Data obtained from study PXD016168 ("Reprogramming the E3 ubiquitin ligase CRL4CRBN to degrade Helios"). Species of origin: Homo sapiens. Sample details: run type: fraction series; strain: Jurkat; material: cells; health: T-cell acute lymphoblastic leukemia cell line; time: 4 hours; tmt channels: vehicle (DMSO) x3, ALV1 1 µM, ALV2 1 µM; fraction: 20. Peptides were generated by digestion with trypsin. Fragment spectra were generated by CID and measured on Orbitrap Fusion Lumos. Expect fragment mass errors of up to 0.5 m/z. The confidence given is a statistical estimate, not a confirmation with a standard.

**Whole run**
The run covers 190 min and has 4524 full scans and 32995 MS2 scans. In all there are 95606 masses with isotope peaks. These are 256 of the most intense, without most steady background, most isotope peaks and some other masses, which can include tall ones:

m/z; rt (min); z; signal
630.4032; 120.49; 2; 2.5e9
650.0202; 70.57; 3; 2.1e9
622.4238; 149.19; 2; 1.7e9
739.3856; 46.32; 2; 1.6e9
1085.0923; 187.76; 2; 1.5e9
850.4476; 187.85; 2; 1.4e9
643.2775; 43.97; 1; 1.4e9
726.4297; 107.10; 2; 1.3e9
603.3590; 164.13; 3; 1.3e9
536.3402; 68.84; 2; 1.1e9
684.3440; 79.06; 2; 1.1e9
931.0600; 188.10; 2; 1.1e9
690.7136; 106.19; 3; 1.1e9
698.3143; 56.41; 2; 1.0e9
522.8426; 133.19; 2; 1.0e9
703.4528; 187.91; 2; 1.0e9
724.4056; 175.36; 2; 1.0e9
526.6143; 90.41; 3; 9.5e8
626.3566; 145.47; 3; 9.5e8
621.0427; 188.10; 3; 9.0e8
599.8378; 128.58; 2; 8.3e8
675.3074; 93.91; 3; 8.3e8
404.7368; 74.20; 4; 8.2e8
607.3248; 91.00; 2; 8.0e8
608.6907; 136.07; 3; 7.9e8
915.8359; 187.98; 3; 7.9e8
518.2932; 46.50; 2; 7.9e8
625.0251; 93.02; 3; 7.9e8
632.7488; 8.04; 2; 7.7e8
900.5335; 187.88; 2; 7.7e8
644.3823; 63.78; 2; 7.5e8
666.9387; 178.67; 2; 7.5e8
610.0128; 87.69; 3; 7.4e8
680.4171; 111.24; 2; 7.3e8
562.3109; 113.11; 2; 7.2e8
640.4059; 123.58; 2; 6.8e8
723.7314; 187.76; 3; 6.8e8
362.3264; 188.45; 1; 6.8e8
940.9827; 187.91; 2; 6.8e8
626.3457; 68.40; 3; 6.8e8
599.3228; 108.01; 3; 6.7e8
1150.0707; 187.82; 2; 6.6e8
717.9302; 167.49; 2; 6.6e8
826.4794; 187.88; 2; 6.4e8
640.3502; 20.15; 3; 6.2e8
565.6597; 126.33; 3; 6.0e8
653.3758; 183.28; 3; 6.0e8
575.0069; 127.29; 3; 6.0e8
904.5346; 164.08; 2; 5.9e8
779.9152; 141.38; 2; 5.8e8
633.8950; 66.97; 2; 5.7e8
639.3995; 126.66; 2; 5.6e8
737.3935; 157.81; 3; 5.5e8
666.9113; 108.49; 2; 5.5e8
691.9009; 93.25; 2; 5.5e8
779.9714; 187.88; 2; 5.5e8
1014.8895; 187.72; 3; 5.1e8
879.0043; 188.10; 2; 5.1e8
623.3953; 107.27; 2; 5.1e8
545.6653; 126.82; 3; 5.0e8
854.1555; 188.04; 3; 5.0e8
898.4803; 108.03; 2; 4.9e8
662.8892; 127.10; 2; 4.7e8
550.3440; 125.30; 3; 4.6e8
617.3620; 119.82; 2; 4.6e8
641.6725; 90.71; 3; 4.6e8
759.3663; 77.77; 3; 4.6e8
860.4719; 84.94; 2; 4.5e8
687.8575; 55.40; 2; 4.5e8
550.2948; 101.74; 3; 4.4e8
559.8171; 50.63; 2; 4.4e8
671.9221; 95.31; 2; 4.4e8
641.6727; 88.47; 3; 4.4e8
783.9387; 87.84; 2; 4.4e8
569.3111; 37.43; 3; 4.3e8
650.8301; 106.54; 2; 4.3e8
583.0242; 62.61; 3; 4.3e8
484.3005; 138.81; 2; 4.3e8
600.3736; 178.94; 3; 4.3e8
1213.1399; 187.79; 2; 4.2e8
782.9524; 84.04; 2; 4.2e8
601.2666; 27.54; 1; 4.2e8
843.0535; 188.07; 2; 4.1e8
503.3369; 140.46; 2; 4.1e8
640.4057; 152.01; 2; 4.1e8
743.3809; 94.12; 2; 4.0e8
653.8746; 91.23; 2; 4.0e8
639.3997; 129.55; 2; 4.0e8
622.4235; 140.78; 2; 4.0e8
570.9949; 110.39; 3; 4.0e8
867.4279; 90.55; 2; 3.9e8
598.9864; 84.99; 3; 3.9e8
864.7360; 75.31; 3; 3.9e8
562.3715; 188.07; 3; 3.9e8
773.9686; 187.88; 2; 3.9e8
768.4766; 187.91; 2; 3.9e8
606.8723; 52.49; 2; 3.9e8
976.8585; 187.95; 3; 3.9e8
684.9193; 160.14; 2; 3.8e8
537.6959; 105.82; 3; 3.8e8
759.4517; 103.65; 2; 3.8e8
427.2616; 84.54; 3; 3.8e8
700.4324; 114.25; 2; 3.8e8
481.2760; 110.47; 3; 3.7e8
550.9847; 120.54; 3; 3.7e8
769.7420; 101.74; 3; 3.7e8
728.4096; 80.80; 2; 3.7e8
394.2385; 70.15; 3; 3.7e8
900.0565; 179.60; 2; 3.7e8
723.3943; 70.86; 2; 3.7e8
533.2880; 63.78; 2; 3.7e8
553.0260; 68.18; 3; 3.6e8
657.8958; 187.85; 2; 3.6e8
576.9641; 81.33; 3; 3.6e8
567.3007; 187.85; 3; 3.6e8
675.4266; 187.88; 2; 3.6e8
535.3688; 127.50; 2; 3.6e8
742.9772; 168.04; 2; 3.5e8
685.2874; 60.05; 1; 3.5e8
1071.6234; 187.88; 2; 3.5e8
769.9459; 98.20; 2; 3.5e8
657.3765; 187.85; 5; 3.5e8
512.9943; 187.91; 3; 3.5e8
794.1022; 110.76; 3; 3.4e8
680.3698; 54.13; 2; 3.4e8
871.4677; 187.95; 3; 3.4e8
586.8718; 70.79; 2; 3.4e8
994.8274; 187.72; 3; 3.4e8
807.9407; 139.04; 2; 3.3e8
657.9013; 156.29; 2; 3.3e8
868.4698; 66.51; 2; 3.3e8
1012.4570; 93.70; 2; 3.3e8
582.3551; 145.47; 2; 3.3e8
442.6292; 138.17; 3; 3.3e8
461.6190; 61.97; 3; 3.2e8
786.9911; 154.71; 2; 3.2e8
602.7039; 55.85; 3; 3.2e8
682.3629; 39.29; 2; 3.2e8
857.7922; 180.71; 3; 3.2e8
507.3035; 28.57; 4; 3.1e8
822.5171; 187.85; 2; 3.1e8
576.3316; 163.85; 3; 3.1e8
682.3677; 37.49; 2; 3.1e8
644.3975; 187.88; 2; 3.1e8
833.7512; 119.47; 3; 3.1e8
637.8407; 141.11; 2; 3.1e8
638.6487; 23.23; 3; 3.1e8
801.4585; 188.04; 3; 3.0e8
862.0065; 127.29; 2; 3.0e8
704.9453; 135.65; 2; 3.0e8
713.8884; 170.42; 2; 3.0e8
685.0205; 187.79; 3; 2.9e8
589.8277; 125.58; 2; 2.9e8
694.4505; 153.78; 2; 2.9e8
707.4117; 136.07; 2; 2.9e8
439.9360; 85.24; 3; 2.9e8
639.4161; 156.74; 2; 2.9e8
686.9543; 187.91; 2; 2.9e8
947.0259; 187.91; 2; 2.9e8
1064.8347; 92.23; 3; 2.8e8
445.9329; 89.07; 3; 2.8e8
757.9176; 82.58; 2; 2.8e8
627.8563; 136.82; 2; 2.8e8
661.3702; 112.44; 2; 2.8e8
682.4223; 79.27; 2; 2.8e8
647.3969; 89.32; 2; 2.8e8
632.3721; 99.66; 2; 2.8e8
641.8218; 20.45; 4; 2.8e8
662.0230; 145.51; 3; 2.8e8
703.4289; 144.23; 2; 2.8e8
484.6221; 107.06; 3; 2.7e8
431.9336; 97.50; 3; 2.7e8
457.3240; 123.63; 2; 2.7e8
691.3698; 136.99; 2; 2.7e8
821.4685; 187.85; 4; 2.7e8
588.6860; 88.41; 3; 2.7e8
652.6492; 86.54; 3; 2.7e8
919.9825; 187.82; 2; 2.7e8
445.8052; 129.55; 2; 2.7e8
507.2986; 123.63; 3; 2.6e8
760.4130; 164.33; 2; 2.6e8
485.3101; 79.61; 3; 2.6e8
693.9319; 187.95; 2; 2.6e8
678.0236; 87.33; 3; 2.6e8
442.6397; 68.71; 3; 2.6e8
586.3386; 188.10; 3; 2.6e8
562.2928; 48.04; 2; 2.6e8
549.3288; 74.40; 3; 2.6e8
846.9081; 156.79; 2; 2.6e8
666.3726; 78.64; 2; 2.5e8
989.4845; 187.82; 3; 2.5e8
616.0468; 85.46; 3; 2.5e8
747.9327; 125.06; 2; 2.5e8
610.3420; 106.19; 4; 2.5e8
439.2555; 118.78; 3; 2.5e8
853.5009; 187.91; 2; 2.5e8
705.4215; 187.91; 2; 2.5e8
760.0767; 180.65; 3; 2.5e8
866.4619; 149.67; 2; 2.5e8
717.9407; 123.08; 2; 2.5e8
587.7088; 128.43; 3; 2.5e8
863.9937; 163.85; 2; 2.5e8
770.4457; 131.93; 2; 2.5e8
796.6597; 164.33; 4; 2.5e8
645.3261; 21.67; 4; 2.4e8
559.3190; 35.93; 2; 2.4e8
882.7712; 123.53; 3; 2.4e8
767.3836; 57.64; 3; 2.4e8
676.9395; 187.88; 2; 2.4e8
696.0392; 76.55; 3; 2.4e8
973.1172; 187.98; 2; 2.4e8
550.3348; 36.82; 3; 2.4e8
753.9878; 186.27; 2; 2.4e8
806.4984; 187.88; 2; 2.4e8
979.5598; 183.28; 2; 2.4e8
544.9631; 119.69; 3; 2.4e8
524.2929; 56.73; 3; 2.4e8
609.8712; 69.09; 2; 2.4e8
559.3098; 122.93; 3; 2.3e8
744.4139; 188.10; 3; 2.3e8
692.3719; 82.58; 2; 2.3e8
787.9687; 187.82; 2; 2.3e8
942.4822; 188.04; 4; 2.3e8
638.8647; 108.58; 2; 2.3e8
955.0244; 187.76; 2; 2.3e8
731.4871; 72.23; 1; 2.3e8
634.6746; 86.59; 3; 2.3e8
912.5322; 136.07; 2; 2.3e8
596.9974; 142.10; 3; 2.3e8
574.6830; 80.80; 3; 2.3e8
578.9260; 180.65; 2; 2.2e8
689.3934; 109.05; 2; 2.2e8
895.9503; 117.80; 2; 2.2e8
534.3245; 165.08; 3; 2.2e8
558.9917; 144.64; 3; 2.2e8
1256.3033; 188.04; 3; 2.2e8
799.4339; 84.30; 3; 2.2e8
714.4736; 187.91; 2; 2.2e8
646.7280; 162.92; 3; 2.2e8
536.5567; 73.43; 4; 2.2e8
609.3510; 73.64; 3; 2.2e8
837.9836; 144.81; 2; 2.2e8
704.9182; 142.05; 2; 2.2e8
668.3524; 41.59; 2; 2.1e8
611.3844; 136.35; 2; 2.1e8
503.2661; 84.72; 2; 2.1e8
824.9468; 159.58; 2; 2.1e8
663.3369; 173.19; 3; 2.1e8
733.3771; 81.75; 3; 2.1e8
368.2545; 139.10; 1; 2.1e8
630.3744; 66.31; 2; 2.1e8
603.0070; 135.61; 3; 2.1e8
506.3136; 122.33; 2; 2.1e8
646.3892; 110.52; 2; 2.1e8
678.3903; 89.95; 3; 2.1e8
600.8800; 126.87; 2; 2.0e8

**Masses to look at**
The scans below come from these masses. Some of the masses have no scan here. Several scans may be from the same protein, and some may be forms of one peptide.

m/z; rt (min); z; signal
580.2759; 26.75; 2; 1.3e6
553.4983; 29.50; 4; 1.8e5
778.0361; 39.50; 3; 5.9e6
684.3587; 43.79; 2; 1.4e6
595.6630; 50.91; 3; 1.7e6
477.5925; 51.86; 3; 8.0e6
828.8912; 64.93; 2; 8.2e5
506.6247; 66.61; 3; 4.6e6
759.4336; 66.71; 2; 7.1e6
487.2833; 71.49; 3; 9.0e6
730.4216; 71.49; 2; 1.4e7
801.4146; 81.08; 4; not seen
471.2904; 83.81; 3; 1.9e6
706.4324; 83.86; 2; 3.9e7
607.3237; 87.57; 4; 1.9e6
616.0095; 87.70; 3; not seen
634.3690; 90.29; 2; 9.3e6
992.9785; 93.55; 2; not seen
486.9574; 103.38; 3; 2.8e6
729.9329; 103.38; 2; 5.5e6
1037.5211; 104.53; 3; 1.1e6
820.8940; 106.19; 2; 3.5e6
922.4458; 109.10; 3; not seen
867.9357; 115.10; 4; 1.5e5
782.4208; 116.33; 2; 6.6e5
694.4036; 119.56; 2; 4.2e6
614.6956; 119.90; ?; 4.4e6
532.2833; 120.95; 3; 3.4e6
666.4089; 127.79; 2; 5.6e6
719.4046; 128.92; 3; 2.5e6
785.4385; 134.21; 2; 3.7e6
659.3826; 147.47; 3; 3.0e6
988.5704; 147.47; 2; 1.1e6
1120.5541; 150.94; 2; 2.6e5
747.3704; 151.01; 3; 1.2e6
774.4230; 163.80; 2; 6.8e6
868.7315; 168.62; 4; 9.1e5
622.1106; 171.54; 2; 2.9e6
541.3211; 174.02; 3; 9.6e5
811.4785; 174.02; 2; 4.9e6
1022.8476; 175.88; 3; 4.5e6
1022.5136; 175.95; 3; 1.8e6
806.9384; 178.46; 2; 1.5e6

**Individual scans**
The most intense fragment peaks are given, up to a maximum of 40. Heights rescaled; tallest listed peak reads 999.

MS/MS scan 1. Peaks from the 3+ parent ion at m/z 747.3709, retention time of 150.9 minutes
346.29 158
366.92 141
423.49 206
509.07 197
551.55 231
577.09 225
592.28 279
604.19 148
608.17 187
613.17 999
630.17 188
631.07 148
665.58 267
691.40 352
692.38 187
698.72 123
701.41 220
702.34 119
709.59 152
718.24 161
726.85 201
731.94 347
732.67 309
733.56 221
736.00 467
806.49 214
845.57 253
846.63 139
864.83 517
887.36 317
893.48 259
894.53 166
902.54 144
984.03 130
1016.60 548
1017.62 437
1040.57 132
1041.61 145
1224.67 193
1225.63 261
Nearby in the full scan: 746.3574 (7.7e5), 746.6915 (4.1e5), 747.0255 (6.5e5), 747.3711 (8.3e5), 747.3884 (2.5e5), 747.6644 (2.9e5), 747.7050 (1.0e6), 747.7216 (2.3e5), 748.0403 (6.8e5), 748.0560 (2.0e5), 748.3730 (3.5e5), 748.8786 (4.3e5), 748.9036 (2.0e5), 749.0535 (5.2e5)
Assigned peaks:
346.29: y4
366.92: b5++
423.49: b6++
613.17: y12++
665.58: b11-H2O++
691.40: y7
692.38: y7 13C
698.72: y14++
718.24: b12++
732.67: b5
806.49: y8
845.57: b6
846.63: b6 13C
893.48: y9
894.53: y9 13C
902.54: b7
1016.60: b8
1017.62: b8 13C
1040.57: y10
1224.67: y12
Best candidate: [TMT6plex]-GQM[Oxidation]LGLGNPSFSDPFTGGGR
Confidence: fairly confident
Alternatives: none

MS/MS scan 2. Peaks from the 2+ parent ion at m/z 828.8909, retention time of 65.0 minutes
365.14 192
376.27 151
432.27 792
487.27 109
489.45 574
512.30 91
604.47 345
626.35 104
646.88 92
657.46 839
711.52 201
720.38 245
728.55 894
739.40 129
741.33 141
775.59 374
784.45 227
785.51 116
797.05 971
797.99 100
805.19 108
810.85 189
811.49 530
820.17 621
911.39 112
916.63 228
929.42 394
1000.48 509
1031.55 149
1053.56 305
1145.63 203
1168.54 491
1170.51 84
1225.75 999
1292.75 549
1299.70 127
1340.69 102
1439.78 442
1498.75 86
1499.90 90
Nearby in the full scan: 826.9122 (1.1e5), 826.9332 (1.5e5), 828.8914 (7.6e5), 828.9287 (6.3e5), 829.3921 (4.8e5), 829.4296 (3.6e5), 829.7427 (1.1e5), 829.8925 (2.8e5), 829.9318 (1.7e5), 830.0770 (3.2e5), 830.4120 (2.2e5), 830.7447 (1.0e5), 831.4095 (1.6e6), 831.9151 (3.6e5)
Assigned peaks:
365.14: y3
487.27: b2
512.30: y4
626.35: y5
657.46: b4
711.52: b5-NH3
728.55: b5
741.33: y6
811.49: b6-H2O
820.17: precursor-H2O++
911.39: y8-H2O
916.63: b7
929.42: y8
1000.48: y9
1031.55: b8
1145.63: b9
1170.51: y11
1292.75: b10
1299.70: y12
1439.78: b11
Best candidate: [TMT6plex]-QEGIATSDNFM[Oxidation]QA
Confidence: confident
Alternatives: none

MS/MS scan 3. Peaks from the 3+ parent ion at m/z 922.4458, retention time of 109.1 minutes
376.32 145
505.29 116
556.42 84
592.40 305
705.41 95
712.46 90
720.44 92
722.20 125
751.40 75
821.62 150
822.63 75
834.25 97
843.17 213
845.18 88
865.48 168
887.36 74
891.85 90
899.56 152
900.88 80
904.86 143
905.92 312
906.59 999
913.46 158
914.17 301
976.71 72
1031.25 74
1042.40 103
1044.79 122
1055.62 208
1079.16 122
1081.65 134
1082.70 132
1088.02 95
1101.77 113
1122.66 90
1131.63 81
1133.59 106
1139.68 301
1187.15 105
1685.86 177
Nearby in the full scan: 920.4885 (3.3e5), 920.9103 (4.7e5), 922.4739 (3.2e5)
Assigned peaks:
376.32: y1
505.29: b3 or y2
592.40: y3 or b4
705.41: y4
720.44: b6
722.20: b13++
843.17: b15++
865.48: y5
976.71: y6-H2O
1031.25: b18++
1055.62: b9
1081.65: y7
Best candidate: [TMT6plex]-SSTSGATSFGSNEEISEC[Carbamidomethyl]LSEK[TMT6plex]
Confidence: fairly confident
Alternatives: none

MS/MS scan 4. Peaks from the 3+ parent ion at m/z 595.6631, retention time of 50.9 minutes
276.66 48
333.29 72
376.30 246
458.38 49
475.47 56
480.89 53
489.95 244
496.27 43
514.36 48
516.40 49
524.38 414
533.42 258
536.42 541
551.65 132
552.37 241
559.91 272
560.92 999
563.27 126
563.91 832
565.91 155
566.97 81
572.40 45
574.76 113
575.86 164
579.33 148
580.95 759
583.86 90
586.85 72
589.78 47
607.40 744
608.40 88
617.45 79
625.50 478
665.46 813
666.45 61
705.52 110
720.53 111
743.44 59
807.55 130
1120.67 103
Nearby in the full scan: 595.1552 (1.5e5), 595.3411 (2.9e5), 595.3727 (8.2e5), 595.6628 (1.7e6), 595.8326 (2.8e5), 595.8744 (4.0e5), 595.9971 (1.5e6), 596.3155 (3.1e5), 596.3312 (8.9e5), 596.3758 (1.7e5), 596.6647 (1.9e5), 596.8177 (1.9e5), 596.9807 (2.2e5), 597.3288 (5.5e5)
Assigned peaks:
276.66: b3++
333.29: b4++
376.30: y1
480.89: b7-H2O++
489.95: b7++
524.38: a3
533.42: b8++
536.42: y2
552.37: b3
560.92: y8++
580.95: b9-H2O++
607.40: y3
608.40: y3 13C
617.45: y9++
625.50: b10++
665.46: b4
666.45: b4 13C
705.52: b11++
720.53: y4
807.55: y5
1120.67: y8
Best candidate: [TMT6plex]-NAHIPSESIAC[Carbamidomethyl]K[TMT6plex]
Confidence: confident
Alternatives: none

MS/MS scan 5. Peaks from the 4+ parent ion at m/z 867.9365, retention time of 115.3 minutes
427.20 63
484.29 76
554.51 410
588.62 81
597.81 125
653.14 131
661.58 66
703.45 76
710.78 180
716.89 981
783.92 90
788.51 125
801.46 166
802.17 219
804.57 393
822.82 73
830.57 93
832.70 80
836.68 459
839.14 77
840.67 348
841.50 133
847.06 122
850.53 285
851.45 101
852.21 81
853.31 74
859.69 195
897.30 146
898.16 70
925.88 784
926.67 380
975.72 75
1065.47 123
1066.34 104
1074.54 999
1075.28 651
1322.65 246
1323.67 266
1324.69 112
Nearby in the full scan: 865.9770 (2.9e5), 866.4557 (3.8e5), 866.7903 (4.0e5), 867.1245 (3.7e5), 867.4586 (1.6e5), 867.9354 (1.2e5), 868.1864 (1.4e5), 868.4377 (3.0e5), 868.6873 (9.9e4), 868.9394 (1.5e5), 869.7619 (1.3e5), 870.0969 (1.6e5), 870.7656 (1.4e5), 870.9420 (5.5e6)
Assigned peaks:
554.51: b8++
597.81: b9++
703.45: b5
716.89: y18+++
788.51: y20+++
839.14: b14++
840.67: y13++
850.53: b6
851.45: b6 13C
897.30: y14++
925.88: y15++
1074.54: y18++
1075.28: b18++
1322.65: b10
Best candidate: [TMT6plex]-EAGTDM[Oxidation]QESQPTVGLDDETPQLLGPTHK[TMT6plex]
Confidence: fairly confident
Alternatives: none

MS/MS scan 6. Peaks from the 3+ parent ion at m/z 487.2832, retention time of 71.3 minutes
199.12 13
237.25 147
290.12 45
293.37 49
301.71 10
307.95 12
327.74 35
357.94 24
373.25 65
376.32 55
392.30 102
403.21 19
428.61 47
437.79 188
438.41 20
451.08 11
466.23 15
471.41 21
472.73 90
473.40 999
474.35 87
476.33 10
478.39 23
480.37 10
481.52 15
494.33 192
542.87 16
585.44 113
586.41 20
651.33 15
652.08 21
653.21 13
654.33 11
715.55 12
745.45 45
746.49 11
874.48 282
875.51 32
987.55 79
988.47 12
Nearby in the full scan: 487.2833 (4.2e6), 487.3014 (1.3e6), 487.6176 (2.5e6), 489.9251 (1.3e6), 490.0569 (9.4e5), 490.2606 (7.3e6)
Assigned peaks:
237.25: y2++
293.37: b3++
373.25: b4++
376.32: y1
437.79: b5++
473.40: y2
474.35: y2 13C
494.33: b6++
585.44: b3
745.45: b4
746.49: b4 13C
874.48: b5
987.55: b6
Best candidate: [TMT6plex]-NQLC[Carbamidomethyl]EIPK[TMT6plex]
Confidence: confident
Alternatives: none

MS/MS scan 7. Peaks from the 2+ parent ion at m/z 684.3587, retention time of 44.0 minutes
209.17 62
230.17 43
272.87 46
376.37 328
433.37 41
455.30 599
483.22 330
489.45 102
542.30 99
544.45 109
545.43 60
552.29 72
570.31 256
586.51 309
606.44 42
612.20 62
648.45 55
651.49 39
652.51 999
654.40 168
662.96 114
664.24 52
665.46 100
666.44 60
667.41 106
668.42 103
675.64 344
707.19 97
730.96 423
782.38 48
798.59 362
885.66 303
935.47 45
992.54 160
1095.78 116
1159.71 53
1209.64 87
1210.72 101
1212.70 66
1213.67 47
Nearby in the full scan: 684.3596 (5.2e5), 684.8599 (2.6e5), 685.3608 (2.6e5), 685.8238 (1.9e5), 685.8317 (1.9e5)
Assigned peaks: no assignments
Best candidate: not identified

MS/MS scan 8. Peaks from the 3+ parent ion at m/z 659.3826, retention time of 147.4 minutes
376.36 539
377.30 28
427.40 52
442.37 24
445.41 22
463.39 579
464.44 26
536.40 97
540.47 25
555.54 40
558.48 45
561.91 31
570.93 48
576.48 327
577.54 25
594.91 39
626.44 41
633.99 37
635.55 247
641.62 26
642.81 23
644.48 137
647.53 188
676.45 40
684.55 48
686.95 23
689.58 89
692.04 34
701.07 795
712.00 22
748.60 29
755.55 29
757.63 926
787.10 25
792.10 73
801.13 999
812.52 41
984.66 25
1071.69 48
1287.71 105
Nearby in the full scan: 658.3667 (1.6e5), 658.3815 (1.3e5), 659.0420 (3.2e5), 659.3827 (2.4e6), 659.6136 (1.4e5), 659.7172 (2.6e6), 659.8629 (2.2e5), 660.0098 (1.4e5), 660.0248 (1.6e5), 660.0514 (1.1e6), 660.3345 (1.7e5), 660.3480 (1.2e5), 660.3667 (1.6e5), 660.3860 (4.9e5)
Assigned peaks:
376.36: y1
377.30: y1 13C
442.37: b2
445.41: y2-H2O
463.39: y2
464.44: y2 13C
536.40: b8++
555.54: b3
558.48: y3-H2O
570.93: b9-H2O++
576.48: y3
577.54: y3 13C
635.55: b10-H2O++
644.48: b10++
684.55: b4
689.58: y4
692.04: b11-H2O++
701.07: b11++
748.60: b12-H2O++
757.63: b12++
792.10: b13-H2O++
801.13: b13++
812.52: b5
984.66: b7
1071.69: b8
1287.71: b10
Best candidate: [TMT6plex]-LVLEQGDSSEILSK[TMT6plex]
Confidence: confident
Alternatives: none

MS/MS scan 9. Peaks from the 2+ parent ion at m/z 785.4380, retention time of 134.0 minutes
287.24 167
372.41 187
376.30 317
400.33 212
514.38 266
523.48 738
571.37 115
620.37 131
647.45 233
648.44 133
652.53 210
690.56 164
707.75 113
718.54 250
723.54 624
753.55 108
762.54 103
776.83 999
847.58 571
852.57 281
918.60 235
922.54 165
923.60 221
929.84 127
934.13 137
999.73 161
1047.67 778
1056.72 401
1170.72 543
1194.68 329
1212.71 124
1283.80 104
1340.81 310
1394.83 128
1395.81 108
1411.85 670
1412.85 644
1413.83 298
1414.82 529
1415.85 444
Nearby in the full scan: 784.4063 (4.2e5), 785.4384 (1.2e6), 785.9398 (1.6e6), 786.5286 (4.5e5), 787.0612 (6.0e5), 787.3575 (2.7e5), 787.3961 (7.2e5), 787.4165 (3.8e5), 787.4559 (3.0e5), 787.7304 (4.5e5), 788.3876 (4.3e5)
Assigned peaks:
287.24: b1
372.41: a2
376.30: y1
400.33: b2
514.38: b3
523.48: y2
571.37: b4
652.53: y3
690.56: a5
718.54: b5
723.54: y4
776.83: precursor-H2O++
847.58: b6
852.57: y5
918.60: b7
999.73: y6
1047.67: b8
1056.72: y7
1170.72: y8
1194.68: b9
1283.80: y9
Best candidate: [TMT6plex]-GINGFEAEFK[TMT6plex]
Confidence: confident
Alternatives: none

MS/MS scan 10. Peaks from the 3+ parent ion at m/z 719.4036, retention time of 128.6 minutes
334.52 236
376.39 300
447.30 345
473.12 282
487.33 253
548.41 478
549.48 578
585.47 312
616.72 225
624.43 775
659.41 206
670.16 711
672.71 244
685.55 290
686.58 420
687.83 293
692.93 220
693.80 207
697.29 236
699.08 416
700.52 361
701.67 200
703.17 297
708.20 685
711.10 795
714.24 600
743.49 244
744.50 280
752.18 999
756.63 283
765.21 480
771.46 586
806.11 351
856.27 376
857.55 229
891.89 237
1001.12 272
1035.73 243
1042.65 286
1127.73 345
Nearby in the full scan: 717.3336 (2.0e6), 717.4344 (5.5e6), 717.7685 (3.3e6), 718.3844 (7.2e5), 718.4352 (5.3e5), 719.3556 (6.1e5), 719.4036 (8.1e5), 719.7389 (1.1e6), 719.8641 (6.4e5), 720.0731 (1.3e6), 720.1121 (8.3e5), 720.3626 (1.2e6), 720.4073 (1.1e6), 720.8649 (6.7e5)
Assigned peaks:
376.39: y1
447.30: y2
473.12: y7++
548.41: y3
549.48: b8++
624.43: y15+++
685.55: y4
743.49: b5
756.63: y5
765.21: y12++
857.55: y6
1042.65: y8-NH3
Best candidate: [TMT6plex]-GILDDLQLDSTAHTAK[TMT6plex]
Confidence: confident
Alternatives: none

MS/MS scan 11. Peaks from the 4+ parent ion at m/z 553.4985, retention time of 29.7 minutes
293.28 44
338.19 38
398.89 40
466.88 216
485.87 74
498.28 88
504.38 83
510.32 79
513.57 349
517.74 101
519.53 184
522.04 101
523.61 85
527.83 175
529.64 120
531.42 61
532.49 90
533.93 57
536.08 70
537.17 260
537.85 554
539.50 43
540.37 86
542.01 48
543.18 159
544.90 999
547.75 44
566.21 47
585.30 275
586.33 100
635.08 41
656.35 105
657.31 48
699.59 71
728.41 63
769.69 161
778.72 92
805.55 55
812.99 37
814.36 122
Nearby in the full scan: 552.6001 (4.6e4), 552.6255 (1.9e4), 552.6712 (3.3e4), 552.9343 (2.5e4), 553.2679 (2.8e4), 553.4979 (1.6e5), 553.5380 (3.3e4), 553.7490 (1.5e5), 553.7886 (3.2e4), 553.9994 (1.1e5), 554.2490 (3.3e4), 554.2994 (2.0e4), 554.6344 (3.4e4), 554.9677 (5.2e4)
Assigned peaks:
293.28: y4++
338.19: y2
466.88: b9+++
498.28: y3
513.57: b11-H2O+++
519.53: b11+++
543.18: b12+++
544.90: y9-H2O++
585.30: y4
586.33: y4 13C
635.08: b8++
656.35: y5
657.31: y5 13C
699.59: b9++
769.69: b11-H2O++
778.72: b11++
814.36: y7
Best candidate: [TMT6plex]-C[Carbamidomethyl]PTGWHHYEGTASC[Carbamidomethyl]YR
Confidence: confident
Alternatives: none

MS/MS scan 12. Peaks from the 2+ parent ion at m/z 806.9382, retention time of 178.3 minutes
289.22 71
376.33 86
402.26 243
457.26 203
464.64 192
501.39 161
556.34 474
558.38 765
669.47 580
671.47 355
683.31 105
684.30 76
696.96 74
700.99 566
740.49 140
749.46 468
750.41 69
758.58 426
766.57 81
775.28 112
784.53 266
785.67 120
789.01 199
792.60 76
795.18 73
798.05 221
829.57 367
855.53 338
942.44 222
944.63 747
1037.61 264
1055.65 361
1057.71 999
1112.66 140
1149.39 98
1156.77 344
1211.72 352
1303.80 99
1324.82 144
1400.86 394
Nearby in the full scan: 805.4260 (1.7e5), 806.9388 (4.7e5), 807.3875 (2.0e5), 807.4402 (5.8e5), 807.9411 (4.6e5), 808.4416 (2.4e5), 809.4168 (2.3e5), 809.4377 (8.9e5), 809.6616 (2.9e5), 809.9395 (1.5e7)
Assigned peaks:
289.22: y2
402.26: y3
457.26: b4
501.39: y4
556.34: b5
558.38: y5
669.47: b6
671.47: y6
700.99: y13++
740.49: y7-H2O or y14-H2O++
749.46: y14++
758.58: y7
766.57: b7-H2O
784.53: b7
785.67: b7 13C
798.05: precursor-H2O++
829.57: y8
855.53: b8
942.44: b9
944.63: y9
1037.61: b10-H2O
1055.65: b10
1057.71: y10
1112.66: b11
1156.77: y11
1211.72: b12
1303.80: y12
1324.82: b13
1400.86: y13
Best candidate: DPPFVLDASLGVINR
Confidence: confident
Alternatives: none

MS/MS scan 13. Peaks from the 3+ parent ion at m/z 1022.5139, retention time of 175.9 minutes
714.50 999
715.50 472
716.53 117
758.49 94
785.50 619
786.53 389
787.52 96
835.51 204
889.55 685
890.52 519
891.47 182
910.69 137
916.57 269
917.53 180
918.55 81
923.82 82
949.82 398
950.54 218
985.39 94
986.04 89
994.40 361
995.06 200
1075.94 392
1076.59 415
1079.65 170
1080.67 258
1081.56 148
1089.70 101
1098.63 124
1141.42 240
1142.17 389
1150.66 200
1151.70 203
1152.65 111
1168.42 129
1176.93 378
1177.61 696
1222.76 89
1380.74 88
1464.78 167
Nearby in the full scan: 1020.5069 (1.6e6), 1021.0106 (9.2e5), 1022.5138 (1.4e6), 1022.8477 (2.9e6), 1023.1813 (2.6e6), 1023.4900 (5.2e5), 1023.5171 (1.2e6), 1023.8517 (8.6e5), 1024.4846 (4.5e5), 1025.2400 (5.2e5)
Assigned peaks:
714.50: y6
715.50: y6 13C
758.49: b5
785.50: y7
786.53: y7 13C
889.55: b6
916.57: y8
917.53: y8 13C
949.82: b17-H2O++
994.40: b18++
1075.94: b19++
1079.65: y9
1141.42: b20++
1150.66: y10
1176.93: b21++
Best candidate: [TMT6plex]-NNAQTMPGEVNSTLGTAAYMAPEVITR
Confidence: fairly confident
Alternatives: none

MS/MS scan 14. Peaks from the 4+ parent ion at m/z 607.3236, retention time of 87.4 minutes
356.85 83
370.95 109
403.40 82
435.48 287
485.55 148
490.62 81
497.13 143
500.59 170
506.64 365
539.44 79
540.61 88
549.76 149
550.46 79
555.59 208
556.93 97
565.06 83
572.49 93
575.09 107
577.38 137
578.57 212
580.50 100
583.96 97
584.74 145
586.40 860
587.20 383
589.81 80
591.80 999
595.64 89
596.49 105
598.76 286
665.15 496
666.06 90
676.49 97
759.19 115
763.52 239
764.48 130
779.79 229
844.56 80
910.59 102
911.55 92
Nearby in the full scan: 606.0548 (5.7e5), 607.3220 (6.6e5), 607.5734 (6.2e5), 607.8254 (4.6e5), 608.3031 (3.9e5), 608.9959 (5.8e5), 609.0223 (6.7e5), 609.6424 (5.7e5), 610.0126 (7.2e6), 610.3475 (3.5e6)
Assigned peaks:
370.95: b4++
435.48: b5++
506.64: b11+++
577.38: y5
665.15: y12++
676.49: y6
759.19: b11++
763.52: y7
764.48: y7 13C
779.79: y14++
910.59: y8
Best candidate: [TMT6plex]-LLM[Oxidation]HETQPPSHFSVSTITR
Confidence: confident
Alternatives: none

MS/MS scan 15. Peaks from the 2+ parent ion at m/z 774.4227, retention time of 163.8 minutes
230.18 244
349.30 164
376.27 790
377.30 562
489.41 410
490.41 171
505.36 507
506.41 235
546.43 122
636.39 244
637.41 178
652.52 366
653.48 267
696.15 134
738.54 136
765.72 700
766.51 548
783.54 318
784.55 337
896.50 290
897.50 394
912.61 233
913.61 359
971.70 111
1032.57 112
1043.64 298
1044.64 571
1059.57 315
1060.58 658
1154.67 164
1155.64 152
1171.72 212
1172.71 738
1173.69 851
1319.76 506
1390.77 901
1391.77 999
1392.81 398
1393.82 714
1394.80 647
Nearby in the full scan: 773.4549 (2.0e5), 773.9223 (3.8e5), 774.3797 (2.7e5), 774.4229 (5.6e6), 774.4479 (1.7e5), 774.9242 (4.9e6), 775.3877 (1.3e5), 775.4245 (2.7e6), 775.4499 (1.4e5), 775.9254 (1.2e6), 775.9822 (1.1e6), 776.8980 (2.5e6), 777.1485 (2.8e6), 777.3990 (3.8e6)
Assigned peaks:
349.30: a1
376.27: y1
489.41: y2
490.41: y2 13C
505.36: b2
636.39: b3
652.52: y3
765.72: precursor-H2O++
783.54: y4
896.50: b5
912.61: y5
1043.64: y6
1059.57: b6
1154.67: b7-H2O or y7-NH3
1171.72: y7
1172.71: b7
Best candidate: [TMT6plex]-FQMEMYIK[TMT6plex]
Confidence: confident
Alternatives: none

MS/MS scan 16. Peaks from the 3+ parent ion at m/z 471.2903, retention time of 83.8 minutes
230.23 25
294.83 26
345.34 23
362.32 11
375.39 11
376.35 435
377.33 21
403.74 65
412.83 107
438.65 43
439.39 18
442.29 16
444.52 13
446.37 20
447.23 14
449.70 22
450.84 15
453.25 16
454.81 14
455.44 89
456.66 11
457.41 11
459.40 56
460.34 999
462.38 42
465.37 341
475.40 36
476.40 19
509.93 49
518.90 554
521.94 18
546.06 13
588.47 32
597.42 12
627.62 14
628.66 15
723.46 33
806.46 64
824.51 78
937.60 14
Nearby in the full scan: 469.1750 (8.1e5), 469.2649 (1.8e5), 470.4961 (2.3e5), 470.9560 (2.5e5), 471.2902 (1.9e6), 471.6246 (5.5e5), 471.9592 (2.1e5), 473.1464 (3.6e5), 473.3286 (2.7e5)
Assigned peaks:
294.83: y3++
345.34: y4++
376.35: y1
377.33: y1 13C
403.74: b6-H2O++
412.83: b6++
465.37: precursor-H2O+++
475.40: y2
509.93: b8-H2O++
518.90: b8++
588.47: y3
723.46: b5
806.46: b6-H2O
824.51: b6
937.60: b7
Best candidate: [TMT6plex]-YTSAATLVK[TMT6plex]
Confidence: confident
Alternatives: none

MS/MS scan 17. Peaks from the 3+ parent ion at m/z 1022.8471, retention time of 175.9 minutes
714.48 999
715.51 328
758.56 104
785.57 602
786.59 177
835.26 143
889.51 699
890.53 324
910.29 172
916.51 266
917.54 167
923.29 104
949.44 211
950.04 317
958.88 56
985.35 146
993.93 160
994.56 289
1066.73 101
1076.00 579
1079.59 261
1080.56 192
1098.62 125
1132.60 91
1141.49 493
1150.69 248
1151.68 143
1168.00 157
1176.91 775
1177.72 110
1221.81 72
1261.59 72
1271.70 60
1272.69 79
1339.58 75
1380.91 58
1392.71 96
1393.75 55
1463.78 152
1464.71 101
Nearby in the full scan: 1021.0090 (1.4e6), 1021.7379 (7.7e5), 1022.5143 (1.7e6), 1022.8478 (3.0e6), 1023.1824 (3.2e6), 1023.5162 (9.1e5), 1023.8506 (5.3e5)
Assigned peaks:
714.48: y6
715.51: y6 13C
758.56: b5
785.57: y7
786.59: y7 13C
835.26: b14-H2O++
889.51: b6
890.53: b6 13C
916.51: y8
917.54: y8 13C
923.29: b16++
949.44: b17-H2O++
993.93: b18++
1066.73: b19-H2O++
1076.00: b19++
1079.59: y9
1080.56: y9 13C
1141.49: b20++
1150.69: y10
1151.68: y10 13C
1176.91: b21++
1221.81: y11
1271.70: b10
Best candidate: [TMT6plex]-NNAQTMPGEVNSTLGTAAYMAPEVITR at M+1
Confidence: doubtful
Alternatives: [TMT6plex]-NNAQTMPGEVN[Deamidated]STLGTAAYMAPEVITR [doubtful]; [TMT6plex]-N[Deamidated]NAQTMPGEVNSTLGTAAYMAPEVITR [doubtful]; [TMT6plex]-NN[Deamidated]AQTMPGEVNSTLGTAAYMAPEVITR [doubtful]

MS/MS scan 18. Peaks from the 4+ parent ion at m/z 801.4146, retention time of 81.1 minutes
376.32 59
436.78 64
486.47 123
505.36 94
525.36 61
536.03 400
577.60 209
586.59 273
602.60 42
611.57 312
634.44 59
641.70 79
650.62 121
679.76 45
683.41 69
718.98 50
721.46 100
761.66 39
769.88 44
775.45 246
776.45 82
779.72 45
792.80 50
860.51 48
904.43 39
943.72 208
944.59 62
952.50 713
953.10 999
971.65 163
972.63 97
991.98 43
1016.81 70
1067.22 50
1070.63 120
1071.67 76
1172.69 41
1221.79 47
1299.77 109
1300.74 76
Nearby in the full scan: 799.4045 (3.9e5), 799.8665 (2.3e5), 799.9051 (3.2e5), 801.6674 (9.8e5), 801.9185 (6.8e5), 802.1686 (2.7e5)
Assigned peaks:
376.32: y1
486.47: b7++
505.36: y2
536.03: b8++
586.59: b9++
611.57: y9++
634.44: y3
650.62: b10++
718.98: y11++
721.46: y4
775.45: b5
776.45: b5 13C
860.51: y14++
943.72: y16-H2O++
952.50: y16++
971.65: b7
972.63: b7 13C
1016.81: y17++
1067.22: y18++
1070.63: b8
1071.67: b8 13C
1221.79: y9
1299.77: b10
1300.74: b10 13C
Best candidate: [TMT6plex]-TEVSEPVVTQPSPSVSQPSTSQSEEK[TMT6plex]
Confidence: confident
Alternatives: none

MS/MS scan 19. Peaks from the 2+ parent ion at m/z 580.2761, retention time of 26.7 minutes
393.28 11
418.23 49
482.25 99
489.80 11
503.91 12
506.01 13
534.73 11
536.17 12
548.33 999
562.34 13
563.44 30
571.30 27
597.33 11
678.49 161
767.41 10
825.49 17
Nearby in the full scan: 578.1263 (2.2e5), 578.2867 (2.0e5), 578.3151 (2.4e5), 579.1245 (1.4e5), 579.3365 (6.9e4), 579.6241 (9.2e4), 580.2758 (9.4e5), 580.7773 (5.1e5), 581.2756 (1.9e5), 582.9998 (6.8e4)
Assigned peaks:
482.25: y3
563.44: b3
571.30: precursor-H2O++
678.49: b4
825.49: b5
Best candidate: [TMT6plex]-YGLN[Deamidated]M[Oxidation]C[Carbamidomethyl]R
Confidence: confident
Alternatives: none

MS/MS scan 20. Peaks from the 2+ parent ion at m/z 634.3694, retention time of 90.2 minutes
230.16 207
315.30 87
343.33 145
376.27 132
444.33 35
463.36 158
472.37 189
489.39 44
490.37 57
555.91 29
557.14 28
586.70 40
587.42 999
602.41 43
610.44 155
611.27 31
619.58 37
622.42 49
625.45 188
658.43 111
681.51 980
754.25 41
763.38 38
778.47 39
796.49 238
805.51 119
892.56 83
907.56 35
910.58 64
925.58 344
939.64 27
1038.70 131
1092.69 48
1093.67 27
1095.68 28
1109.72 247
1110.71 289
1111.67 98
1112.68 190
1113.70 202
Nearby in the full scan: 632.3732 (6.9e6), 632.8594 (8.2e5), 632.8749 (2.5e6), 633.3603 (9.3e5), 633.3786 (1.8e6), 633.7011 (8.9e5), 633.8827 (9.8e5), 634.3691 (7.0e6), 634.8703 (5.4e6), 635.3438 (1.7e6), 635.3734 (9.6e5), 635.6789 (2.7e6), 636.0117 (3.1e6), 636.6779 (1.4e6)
Assigned peaks:
315.30: a1
343.33: b1
376.27: y1
444.33: a2
463.36: y2
472.37: b2
587.42: b3
610.44: y3
611.27: y3 13C
625.45: precursor-H2O++
658.43: b4
681.51: y4
778.47: y5-H2O
796.49: y5
805.51: b5
892.56: b6
907.56: y6-H2O
925.58: y6
Best candidate: [TMT6plex]-IEDAFSK[TMT6plex]
Confidence: leaning
Alternatives: [TMT6plex]-LEDAFSK[TMT6plex] [doubtful]

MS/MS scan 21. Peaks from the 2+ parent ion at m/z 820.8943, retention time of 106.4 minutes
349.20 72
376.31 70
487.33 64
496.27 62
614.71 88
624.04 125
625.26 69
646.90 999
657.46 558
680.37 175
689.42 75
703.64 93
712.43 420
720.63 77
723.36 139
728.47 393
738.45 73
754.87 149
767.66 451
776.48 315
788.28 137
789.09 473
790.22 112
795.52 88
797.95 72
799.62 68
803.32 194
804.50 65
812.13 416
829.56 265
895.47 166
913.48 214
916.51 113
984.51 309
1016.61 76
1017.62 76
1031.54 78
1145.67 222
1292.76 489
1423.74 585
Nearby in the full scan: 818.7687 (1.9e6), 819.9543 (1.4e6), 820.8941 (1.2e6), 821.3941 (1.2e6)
Against scan 2, this peptide measures about 15.99 Da lighter. Shared peaks include scan 2's b2, b4, b5, b7, b8, b9 and b10. Shifted by that mass: scan 2's b11 to 1423.74, y3 to 349.20, y4 to 496.27, y8 to 913.48, y9 to 984.51.
Assigned peaks:
349.20: y3
487.33: b2
496.27: y4
657.46: b4
728.47: b5
812.13: precursor-H2O++
829.56: b6
895.47: y8-H2O
913.48: y8
916.51: b7
984.51: y9
1031.54: b8
1145.67: b9
1292.76: b10
1423.74: b11
Best candidate: [TMT6plex]-QEGIATSDNFMQA
Confidence: confident
Alternatives: none

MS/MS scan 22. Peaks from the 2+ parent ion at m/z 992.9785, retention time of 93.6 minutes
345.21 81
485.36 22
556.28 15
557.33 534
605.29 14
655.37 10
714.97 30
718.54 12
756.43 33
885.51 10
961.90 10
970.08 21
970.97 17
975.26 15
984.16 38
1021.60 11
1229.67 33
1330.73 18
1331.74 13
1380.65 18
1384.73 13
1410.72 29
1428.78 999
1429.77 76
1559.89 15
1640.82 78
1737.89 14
Assigned peaks:
345.21: b1
557.33: b3
655.37: y5
714.97: y12++
756.43: y6
885.51: y7
984.16: precursor-H2O++
1229.67: b9
1330.73: b10
1410.72: y12-H2O
1428.78: y12
1429.77: y12 13C
1640.82: y14
Best candidate: [TMT6plex]-DPDPPYSVETPYGYR
Confidence: confident
Alternatives: none

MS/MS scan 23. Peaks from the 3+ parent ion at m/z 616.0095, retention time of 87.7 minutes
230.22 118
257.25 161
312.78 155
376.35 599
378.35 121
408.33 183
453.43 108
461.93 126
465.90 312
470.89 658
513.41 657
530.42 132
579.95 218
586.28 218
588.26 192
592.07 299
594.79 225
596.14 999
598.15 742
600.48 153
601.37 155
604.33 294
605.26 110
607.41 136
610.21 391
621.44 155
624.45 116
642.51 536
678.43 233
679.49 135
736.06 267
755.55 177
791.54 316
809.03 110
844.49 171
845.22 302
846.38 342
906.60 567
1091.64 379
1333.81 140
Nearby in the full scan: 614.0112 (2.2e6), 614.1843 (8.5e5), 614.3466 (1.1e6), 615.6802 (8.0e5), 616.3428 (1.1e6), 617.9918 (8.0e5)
Assigned peaks:
257.25: y2++
376.35: y1
378.35: y4++
461.93: y6-H2O++
470.89: y6++
513.41: y2
610.21: precursor-H2O+++
621.44: b3
624.45: y3-H2O
642.51: y3
678.43: b4
679.49: b4 13C
736.06: b11++
755.55: y4
791.54: b5
906.60: b6
1091.64: b8
1333.81: b10
Best candidate: [TMT6plex]-DIYGLN[Deamidated]GQIEHK[TMT6plex]
Confidence: confident
Alternatives: none

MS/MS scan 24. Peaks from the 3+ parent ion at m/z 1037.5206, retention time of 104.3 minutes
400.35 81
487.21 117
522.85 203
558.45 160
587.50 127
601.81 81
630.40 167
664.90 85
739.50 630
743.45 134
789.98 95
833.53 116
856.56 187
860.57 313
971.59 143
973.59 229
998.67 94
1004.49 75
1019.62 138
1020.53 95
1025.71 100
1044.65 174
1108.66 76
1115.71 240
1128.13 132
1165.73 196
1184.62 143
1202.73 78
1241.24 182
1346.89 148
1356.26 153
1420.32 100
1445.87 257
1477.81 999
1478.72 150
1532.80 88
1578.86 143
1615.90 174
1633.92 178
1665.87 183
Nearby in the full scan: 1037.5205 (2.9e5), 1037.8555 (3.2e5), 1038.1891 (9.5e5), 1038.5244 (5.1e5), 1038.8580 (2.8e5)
Assigned peaks:
400.35: y3
522.85: b8++
558.45: b9++
587.50: b3
630.40: y5
739.50: y14++
743.45: y6
789.98: y15++
833.53: y16++
856.56: y7
860.57: b6
971.59: y8
973.59: b7
998.67: y20++
1044.65: b8
1108.66: y9
1115.71: b9
1128.13: b22++
1165.73: y10
1184.62: b23++ or b10-H2O
1202.73: b10
1241.24: b24++
1346.89: b12
1356.26: b26++
1420.32: b27++
1445.87: b13
1477.81: y14
1478.72: y14 13C
1532.80: b14
1578.86: y15
1615.90: b15-H2O
1633.92: b15
1665.87: y16
Best candidate: [TMT6plex]-DEISGELAASSGVSTPGSAGHDIITEQPR
Confidence: confident
Alternatives: none

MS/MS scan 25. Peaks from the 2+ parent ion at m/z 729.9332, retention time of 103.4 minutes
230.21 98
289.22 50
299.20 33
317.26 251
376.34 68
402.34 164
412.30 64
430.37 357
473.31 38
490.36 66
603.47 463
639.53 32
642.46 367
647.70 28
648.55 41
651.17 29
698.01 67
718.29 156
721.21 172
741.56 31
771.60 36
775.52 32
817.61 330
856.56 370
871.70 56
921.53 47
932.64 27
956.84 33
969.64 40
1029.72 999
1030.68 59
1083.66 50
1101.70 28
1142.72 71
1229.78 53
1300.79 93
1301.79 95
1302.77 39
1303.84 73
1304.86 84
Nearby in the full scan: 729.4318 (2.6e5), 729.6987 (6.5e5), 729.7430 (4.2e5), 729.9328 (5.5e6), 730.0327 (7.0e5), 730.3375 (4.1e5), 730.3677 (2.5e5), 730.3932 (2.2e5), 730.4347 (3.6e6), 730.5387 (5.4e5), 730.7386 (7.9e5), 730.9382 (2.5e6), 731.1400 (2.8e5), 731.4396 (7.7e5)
Assigned peaks:
289.22: a1
317.26: b1
376.34: y1
402.34: a2
412.30: b2-H2O
430.37: b2
473.31: y2-NH3
490.36: y2
603.47: y3
642.46: b4
721.21: precursor-H2O++
741.56: b5
817.61: y5
856.56: b6
932.64: y6
969.64: b7
1029.72: y7
1030.68: y7 13C
1083.66: b8
1142.72: y8
Best candidate: [TMT6plex]-SIPDVDLNK[TMT6plex]
Confidence: confident
Alternatives: none

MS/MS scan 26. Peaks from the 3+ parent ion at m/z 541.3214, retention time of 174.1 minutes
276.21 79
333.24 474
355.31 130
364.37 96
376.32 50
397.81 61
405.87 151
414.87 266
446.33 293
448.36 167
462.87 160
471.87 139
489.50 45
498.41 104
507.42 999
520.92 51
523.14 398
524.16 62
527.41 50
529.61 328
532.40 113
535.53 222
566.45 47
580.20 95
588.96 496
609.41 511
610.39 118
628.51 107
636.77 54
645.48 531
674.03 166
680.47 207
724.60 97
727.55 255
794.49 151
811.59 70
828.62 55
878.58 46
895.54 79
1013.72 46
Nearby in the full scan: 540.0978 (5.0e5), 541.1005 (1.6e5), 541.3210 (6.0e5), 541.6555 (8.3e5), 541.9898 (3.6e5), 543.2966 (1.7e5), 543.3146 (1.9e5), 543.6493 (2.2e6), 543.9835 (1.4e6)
Assigned peaks:
276.21: y2
333.24: y3
364.37: b5++
397.81: y7++
405.87: b6-H2O++
414.87: b6++
446.33: y4
448.36: y8++
462.87: b7-H2O++
471.87: b7++
507.42: b8++
527.41: b3
535.53: precursor-H2O+++
580.20: b9-H2O++
588.96: b9++
609.41: y5
610.39: y5 13C
628.51: b4
645.48: b10++
674.03: b11++
680.47: y6
724.60: b12++
727.55: b5
794.49: y7
828.62: b6
878.58: y8-NH3
895.54: y8
1013.72: b8
Best candidate: [TMT6plex]-LLATVTNAYLGTR
Confidence: confident
Alternatives: none

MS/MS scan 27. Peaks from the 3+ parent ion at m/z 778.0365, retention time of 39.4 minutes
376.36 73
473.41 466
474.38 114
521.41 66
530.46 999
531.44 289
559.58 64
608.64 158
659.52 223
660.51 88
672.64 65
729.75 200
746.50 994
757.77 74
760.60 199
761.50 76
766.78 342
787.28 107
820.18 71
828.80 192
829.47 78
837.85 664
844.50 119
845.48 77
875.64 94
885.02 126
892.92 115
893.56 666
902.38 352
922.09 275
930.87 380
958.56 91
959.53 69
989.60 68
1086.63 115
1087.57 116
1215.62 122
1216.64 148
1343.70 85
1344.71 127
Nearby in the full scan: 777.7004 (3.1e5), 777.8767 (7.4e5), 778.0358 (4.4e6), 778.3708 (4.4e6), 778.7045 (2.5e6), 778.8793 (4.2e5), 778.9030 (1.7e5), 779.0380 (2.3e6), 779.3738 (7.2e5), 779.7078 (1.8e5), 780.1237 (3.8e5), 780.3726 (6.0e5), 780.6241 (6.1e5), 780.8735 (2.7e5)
Assigned peaks:
376.36: y1
473.41: y2
474.38: y2 13C
521.41: b2
530.46: y3
531.44: y3 13C
559.58: y8++
608.64: b7++
659.52: y4
660.51: y4 13C
672.64: b8++
729.75: b9++
760.60: y5
761.50: y5 13C
787.28: b10++
837.85: b11++
844.50: b4
845.48: b4 13C
875.64: y6
892.92: b12-H2O++
930.87: b13++
958.56: b5
959.53: b5 13C
989.60: y7
1086.63: b6
1215.62: b7
1343.70: b8
Best candidate: [TMT6plex]-YQC[Carbamidomethyl]YNQEQNDTEGPK[TMT6plex]
Confidence: confident
Alternatives: none

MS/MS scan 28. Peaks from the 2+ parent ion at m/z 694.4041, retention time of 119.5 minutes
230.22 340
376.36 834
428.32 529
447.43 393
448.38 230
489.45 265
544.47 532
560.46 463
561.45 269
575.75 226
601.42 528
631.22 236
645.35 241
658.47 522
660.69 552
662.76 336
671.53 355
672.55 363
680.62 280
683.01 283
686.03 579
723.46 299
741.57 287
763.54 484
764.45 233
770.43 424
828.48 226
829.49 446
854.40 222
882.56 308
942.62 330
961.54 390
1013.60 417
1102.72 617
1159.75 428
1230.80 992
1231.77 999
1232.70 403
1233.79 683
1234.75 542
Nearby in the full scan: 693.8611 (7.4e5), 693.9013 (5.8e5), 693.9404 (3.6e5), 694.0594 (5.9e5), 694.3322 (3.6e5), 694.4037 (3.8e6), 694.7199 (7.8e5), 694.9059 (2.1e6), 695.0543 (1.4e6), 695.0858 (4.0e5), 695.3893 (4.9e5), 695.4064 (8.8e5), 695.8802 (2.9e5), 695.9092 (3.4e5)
Assigned peaks:
376.36: y1
447.43: y2
560.46: y3
828.48: b5
Best candidate: [TMT6plex]-GPWEELAK[TMT6plex]
Confidence: fairly confident
Alternatives: none

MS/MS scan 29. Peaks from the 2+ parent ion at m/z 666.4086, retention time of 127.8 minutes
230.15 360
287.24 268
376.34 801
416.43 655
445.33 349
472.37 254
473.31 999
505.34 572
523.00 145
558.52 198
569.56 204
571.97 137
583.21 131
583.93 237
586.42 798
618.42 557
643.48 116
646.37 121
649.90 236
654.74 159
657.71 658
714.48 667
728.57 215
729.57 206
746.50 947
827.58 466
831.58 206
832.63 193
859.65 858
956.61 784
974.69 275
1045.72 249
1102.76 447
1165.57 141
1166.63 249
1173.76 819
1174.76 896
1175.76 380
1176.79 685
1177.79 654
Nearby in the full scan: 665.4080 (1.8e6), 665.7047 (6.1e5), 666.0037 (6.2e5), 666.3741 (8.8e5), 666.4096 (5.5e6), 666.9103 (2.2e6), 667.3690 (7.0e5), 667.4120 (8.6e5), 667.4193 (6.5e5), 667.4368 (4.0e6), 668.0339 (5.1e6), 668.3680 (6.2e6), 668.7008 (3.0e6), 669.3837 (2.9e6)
Assigned peaks:
287.24: b1
376.34: y1
445.33: a2
473.31: b2
505.34: y2
558.52: a3
586.42: b3
618.42: y3
657.71: precursor-H2O++
714.48: b4
728.57: y4-H2O
746.50: y4
827.58: b5
859.65: y5
956.61: b6
1045.72: y6
Best candidate: [TMT6plex]-GWIQLEK[TMT6plex]
Confidence: confident
Alternatives: none

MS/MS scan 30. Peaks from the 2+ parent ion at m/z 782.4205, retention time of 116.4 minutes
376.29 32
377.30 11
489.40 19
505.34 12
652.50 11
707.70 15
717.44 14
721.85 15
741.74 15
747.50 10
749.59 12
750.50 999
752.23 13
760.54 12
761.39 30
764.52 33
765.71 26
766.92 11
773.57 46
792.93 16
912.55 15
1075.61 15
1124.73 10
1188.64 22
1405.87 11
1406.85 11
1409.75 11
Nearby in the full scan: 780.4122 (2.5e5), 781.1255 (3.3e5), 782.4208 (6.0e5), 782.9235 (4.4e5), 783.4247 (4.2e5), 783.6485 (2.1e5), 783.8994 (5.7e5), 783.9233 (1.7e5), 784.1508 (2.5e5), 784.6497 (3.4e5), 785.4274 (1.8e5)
Compared with scan 15, the neutral mass is about 16.00 Da heavier. Shared peaks include scan 15's b2, y1, y2 and y3. Shifted by that mass: scan 15's b7 to 1188.64.
Assigned peaks:
376.29: y1
489.40: y2
505.34: b2
652.50: y3
773.57: precursor-H2O++
1188.64: b7
Best candidate: [TMT6plex]-FQMEM[Oxidation]YIK[TMT6plex]
Confidence: leaning
Alternatives: [TMT6plex]-FQM[Oxidation]EMYIK[TMT6plex] [doubtful]

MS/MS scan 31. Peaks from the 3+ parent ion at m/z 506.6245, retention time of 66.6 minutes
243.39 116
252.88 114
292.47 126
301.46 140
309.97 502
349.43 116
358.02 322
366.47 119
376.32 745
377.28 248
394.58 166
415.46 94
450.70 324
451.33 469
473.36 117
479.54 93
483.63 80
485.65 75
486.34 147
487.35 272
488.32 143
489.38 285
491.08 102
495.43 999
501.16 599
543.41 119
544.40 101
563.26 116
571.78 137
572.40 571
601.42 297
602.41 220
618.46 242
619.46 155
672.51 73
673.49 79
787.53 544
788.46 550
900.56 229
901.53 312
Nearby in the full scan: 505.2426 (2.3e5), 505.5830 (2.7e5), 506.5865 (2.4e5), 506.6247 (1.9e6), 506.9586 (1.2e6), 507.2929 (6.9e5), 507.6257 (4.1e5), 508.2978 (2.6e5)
Assigned peaks:
252.88: y2++
309.97: y3++
366.47: y4++
376.32: y1
377.28: y1 13C
394.58: b5++
450.70: b6++
486.34: y2-H2O
487.35: y2-NH3
543.41: b3
571.78: b8++
601.42: y3-NH3
618.46: y3
672.51: b4
787.53: b5
900.56: b6
Best candidate: [TMT6plex]-ALEEDLNQK[TMT6plex]
Confidence: confident
Alternatives: none

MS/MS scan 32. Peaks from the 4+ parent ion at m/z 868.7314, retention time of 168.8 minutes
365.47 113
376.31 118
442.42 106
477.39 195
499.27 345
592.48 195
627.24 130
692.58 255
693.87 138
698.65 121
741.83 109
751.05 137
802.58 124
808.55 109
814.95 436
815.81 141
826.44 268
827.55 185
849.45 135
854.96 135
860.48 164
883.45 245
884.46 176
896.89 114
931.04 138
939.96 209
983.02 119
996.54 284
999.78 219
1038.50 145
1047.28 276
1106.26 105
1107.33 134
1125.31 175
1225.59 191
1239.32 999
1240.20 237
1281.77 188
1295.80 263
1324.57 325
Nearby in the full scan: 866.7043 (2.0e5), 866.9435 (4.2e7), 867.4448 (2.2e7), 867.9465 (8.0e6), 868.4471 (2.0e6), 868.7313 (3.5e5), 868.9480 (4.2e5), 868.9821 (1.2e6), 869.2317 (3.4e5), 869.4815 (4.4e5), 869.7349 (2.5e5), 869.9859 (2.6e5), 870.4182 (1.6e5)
Assigned peaks:
365.47: y4++
376.31: y1
442.42: y6++
477.39: y2
499.27: y7++
592.48: y3
808.55: y5-H2O
814.95: b14++
826.44: y5
860.48: b7-H2O
883.45: y6
884.46: y6 13C
939.96: b16++
996.54: y7
1281.77: y10
Best candidate: [TMT6plex]-PGPSRPGPSPLINQYSLTVGLDLGPHDTK[TMT6plex]
Confidence: fairly confident
Alternatives: none

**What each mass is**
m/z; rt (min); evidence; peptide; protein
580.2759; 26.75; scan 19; [TMT6plex]-YGLN[Deamidated]M[Oxidation]C[Carbamidomethyl]R; RPS29
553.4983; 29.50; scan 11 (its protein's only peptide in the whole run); [TMT6plex]-C[Carbamidomethyl]PTGWHHYEGTASC[Carbamidomethyl]YR; DGCR2 (rests on one peptide)
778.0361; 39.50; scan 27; [TMT6plex]-YQC[Carbamidomethyl]YNQEQNDTEGPK[TMT6plex]; CEP350
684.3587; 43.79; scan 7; no label; -
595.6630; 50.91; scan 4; [TMT6plex]-NAHIPSESIAC[Carbamidomethyl]K[TMT6plex]; LCOR
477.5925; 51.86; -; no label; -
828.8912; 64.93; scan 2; [TMT6plex]-QEGIATSDNFM[Oxidation]QA; EIF4G2
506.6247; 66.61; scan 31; [TMT6plex]-ALEEDLNQK[TMT6plex]; STK10
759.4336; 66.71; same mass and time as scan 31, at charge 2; [TMT6plex]-ALEEDLNQK[TMT6plex]; STK10
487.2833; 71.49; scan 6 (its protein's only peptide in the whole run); [TMT6plex]-NQLC[Carbamidomethyl]EIPK[TMT6plex]; LRRC40 (rests on one peptide)
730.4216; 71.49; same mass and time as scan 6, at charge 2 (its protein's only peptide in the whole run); [TMT6plex]-NQLC[Carbamidomethyl]EIPK[TMT6plex]; LRRC40 (rests on one peptide)
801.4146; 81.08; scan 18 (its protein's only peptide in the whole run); [TMT6plex]-TEVSEPVVTQPSPSVSQPSTSQSEEK[TMT6plex]; ZFAND5 (rests on one peptide)
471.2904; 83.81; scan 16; [TMT6plex]-YTSAATLVK[TMT6plex]; TRAV8-2 (or a close relative)
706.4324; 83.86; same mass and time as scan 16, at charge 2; [TMT6plex]-YTSAATLVK[TMT6plex]; TRAV8-2 (or a close relative)
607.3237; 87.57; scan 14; [TMT6plex]-LLM[Oxidation]HETQPPSHFSVSTITR; HTT
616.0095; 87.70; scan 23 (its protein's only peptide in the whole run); [TMT6plex]-DIYGLN[Deamidated]GQIEHK[TMT6plex]; LDAH (rests on one peptide)
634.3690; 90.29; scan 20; [TMT6plex]-IEDAFSK[TMT6plex] (I or L uncertain); CEP350 (or a close relative)
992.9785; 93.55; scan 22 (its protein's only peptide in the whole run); [TMT6plex]-DPDPPYSVETPYGYR; KANK2 (rests on one peptide)
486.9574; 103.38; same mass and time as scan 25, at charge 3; [TMT6plex]-SIPDVDLNK[TMT6plex]; MAP3K4
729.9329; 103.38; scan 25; [TMT6plex]-SIPDVDLNK[TMT6plex]; MAP3K4
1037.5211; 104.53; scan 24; [TMT6plex]-DEISGELAASSGVSTPGSAGHDIITEQPR; HTT
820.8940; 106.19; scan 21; [TMT6plex]-QEGIATSDNFMQA; EIF4G2
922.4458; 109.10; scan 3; [TMT6plex]-SSTSGATSFGSNEEISEC[Carbamidomethyl]LSEK[TMT6plex]; CEP350
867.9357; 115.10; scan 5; [TMT6plex]-EAGTDM[Oxidation]QESQPTVGLDDETPQLLGPTHK[TMT6plex]; TTF1
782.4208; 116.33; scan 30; [TMT6plex]-FQMEM[Oxidation]YIK[TMT6plex] (site uncertain); GBF1
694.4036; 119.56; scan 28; [TMT6plex]-GPWEELAK[TMT6plex]; CEP350
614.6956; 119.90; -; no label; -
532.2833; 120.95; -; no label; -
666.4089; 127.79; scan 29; [TMT6plex]-GWIQLEK[TMT6plex]; LCOR
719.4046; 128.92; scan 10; [TMT6plex]-GILDDLQLDSTAHTAK[TMT6plex]; CEP350
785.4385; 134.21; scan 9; [TMT6plex]-GINGFEAEFK[TMT6plex]; TRAV8-2 (or a close relative)
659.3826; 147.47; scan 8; [TMT6plex]-LVLEQGDSSEILSK[TMT6plex]; CEP350
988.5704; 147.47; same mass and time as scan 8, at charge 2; [TMT6plex]-LVLEQGDSSEILSK[TMT6plex]; CEP350
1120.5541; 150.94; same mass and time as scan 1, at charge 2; [TMT6plex]-GQM[Oxidation]LGLGNPSFSDPFTGGGR; PLAA
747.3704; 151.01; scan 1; [TMT6plex]-GQM[Oxidation]LGLGNPSFSDPFTGGGR; PLAA
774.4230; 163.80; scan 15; [TMT6plex]-FQMEMYIK[TMT6plex]; GBF1
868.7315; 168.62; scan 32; [TMT6plex]-PGPSRPGPSPLINQYSLTVGLDLGPHDTK[TMT6plex]; GBF1
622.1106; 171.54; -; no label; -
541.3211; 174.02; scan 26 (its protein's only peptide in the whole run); [TMT6plex]-LLATVTNAYLGTR; PGGHG (rests on one peptide)
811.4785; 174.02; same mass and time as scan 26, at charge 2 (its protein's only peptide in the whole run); [TMT6plex]-LLATVTNAYLGTR; PGGHG (rests on one peptide)
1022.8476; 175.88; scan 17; [TMT6plex]-NNAQTMPGEVNSTLGTAAYMAPEVITR at M+1 (uncertain); MAP3K4
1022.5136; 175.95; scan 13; [TMT6plex]-NNAQTMPGEVNSTLGTAAYMAPEVITR; MAP3K4
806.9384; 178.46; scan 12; DPPFVLDASLGVINR; MTMR2

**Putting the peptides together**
- Scans 3, 8, 10, 20, 27 and 28: 6 peptides of Centrosome-associated protein 350 (CEP350, Q5VT06). These scans cover residues 530-545, 1052-1059, 2271-2277, 2287-2300, 2421-2442 and 2588-2602 of its 3117 residues. 1 of the peptides could also come from a close relative.
- Scans 4 and 29: 2 peptides of Isoform 3 of Ligand-dependent corepressor (LCOR, Q96JN0-3). These scans cover residues 958-969 and 1124-1130 of its 1557 residues.
- Scans 9 and 16: 2 peptides of T cell receptor alpha variable 8-2 (TRAV8-2, A0A0B4J237). These scans cover residues 69-87 of its 113 residues. Each could also come from a close relative.
- Scans 13, 17 and 25: 2 peptides of Mitogen-activated protein kinase kinase kinase 4 (MAP3K4, Q9Y6R4). These scans cover residues 178-186 and 1490-1516 of its 1608 residues.
- Scans 14 and 24: 2 peptides of Huntingtin (HTT, P42858). These scans cover residues 472-500 and 964-982 of its 3142 residues.
- Scans 15, 30 and 32: 2 peptides of Golgi-specific brefeldin A-resistance guanine nucleotide exchange factor 1 (GBF1, Q92538). These scans cover residues 494-501 and 1360-1388 of its 1860 residues.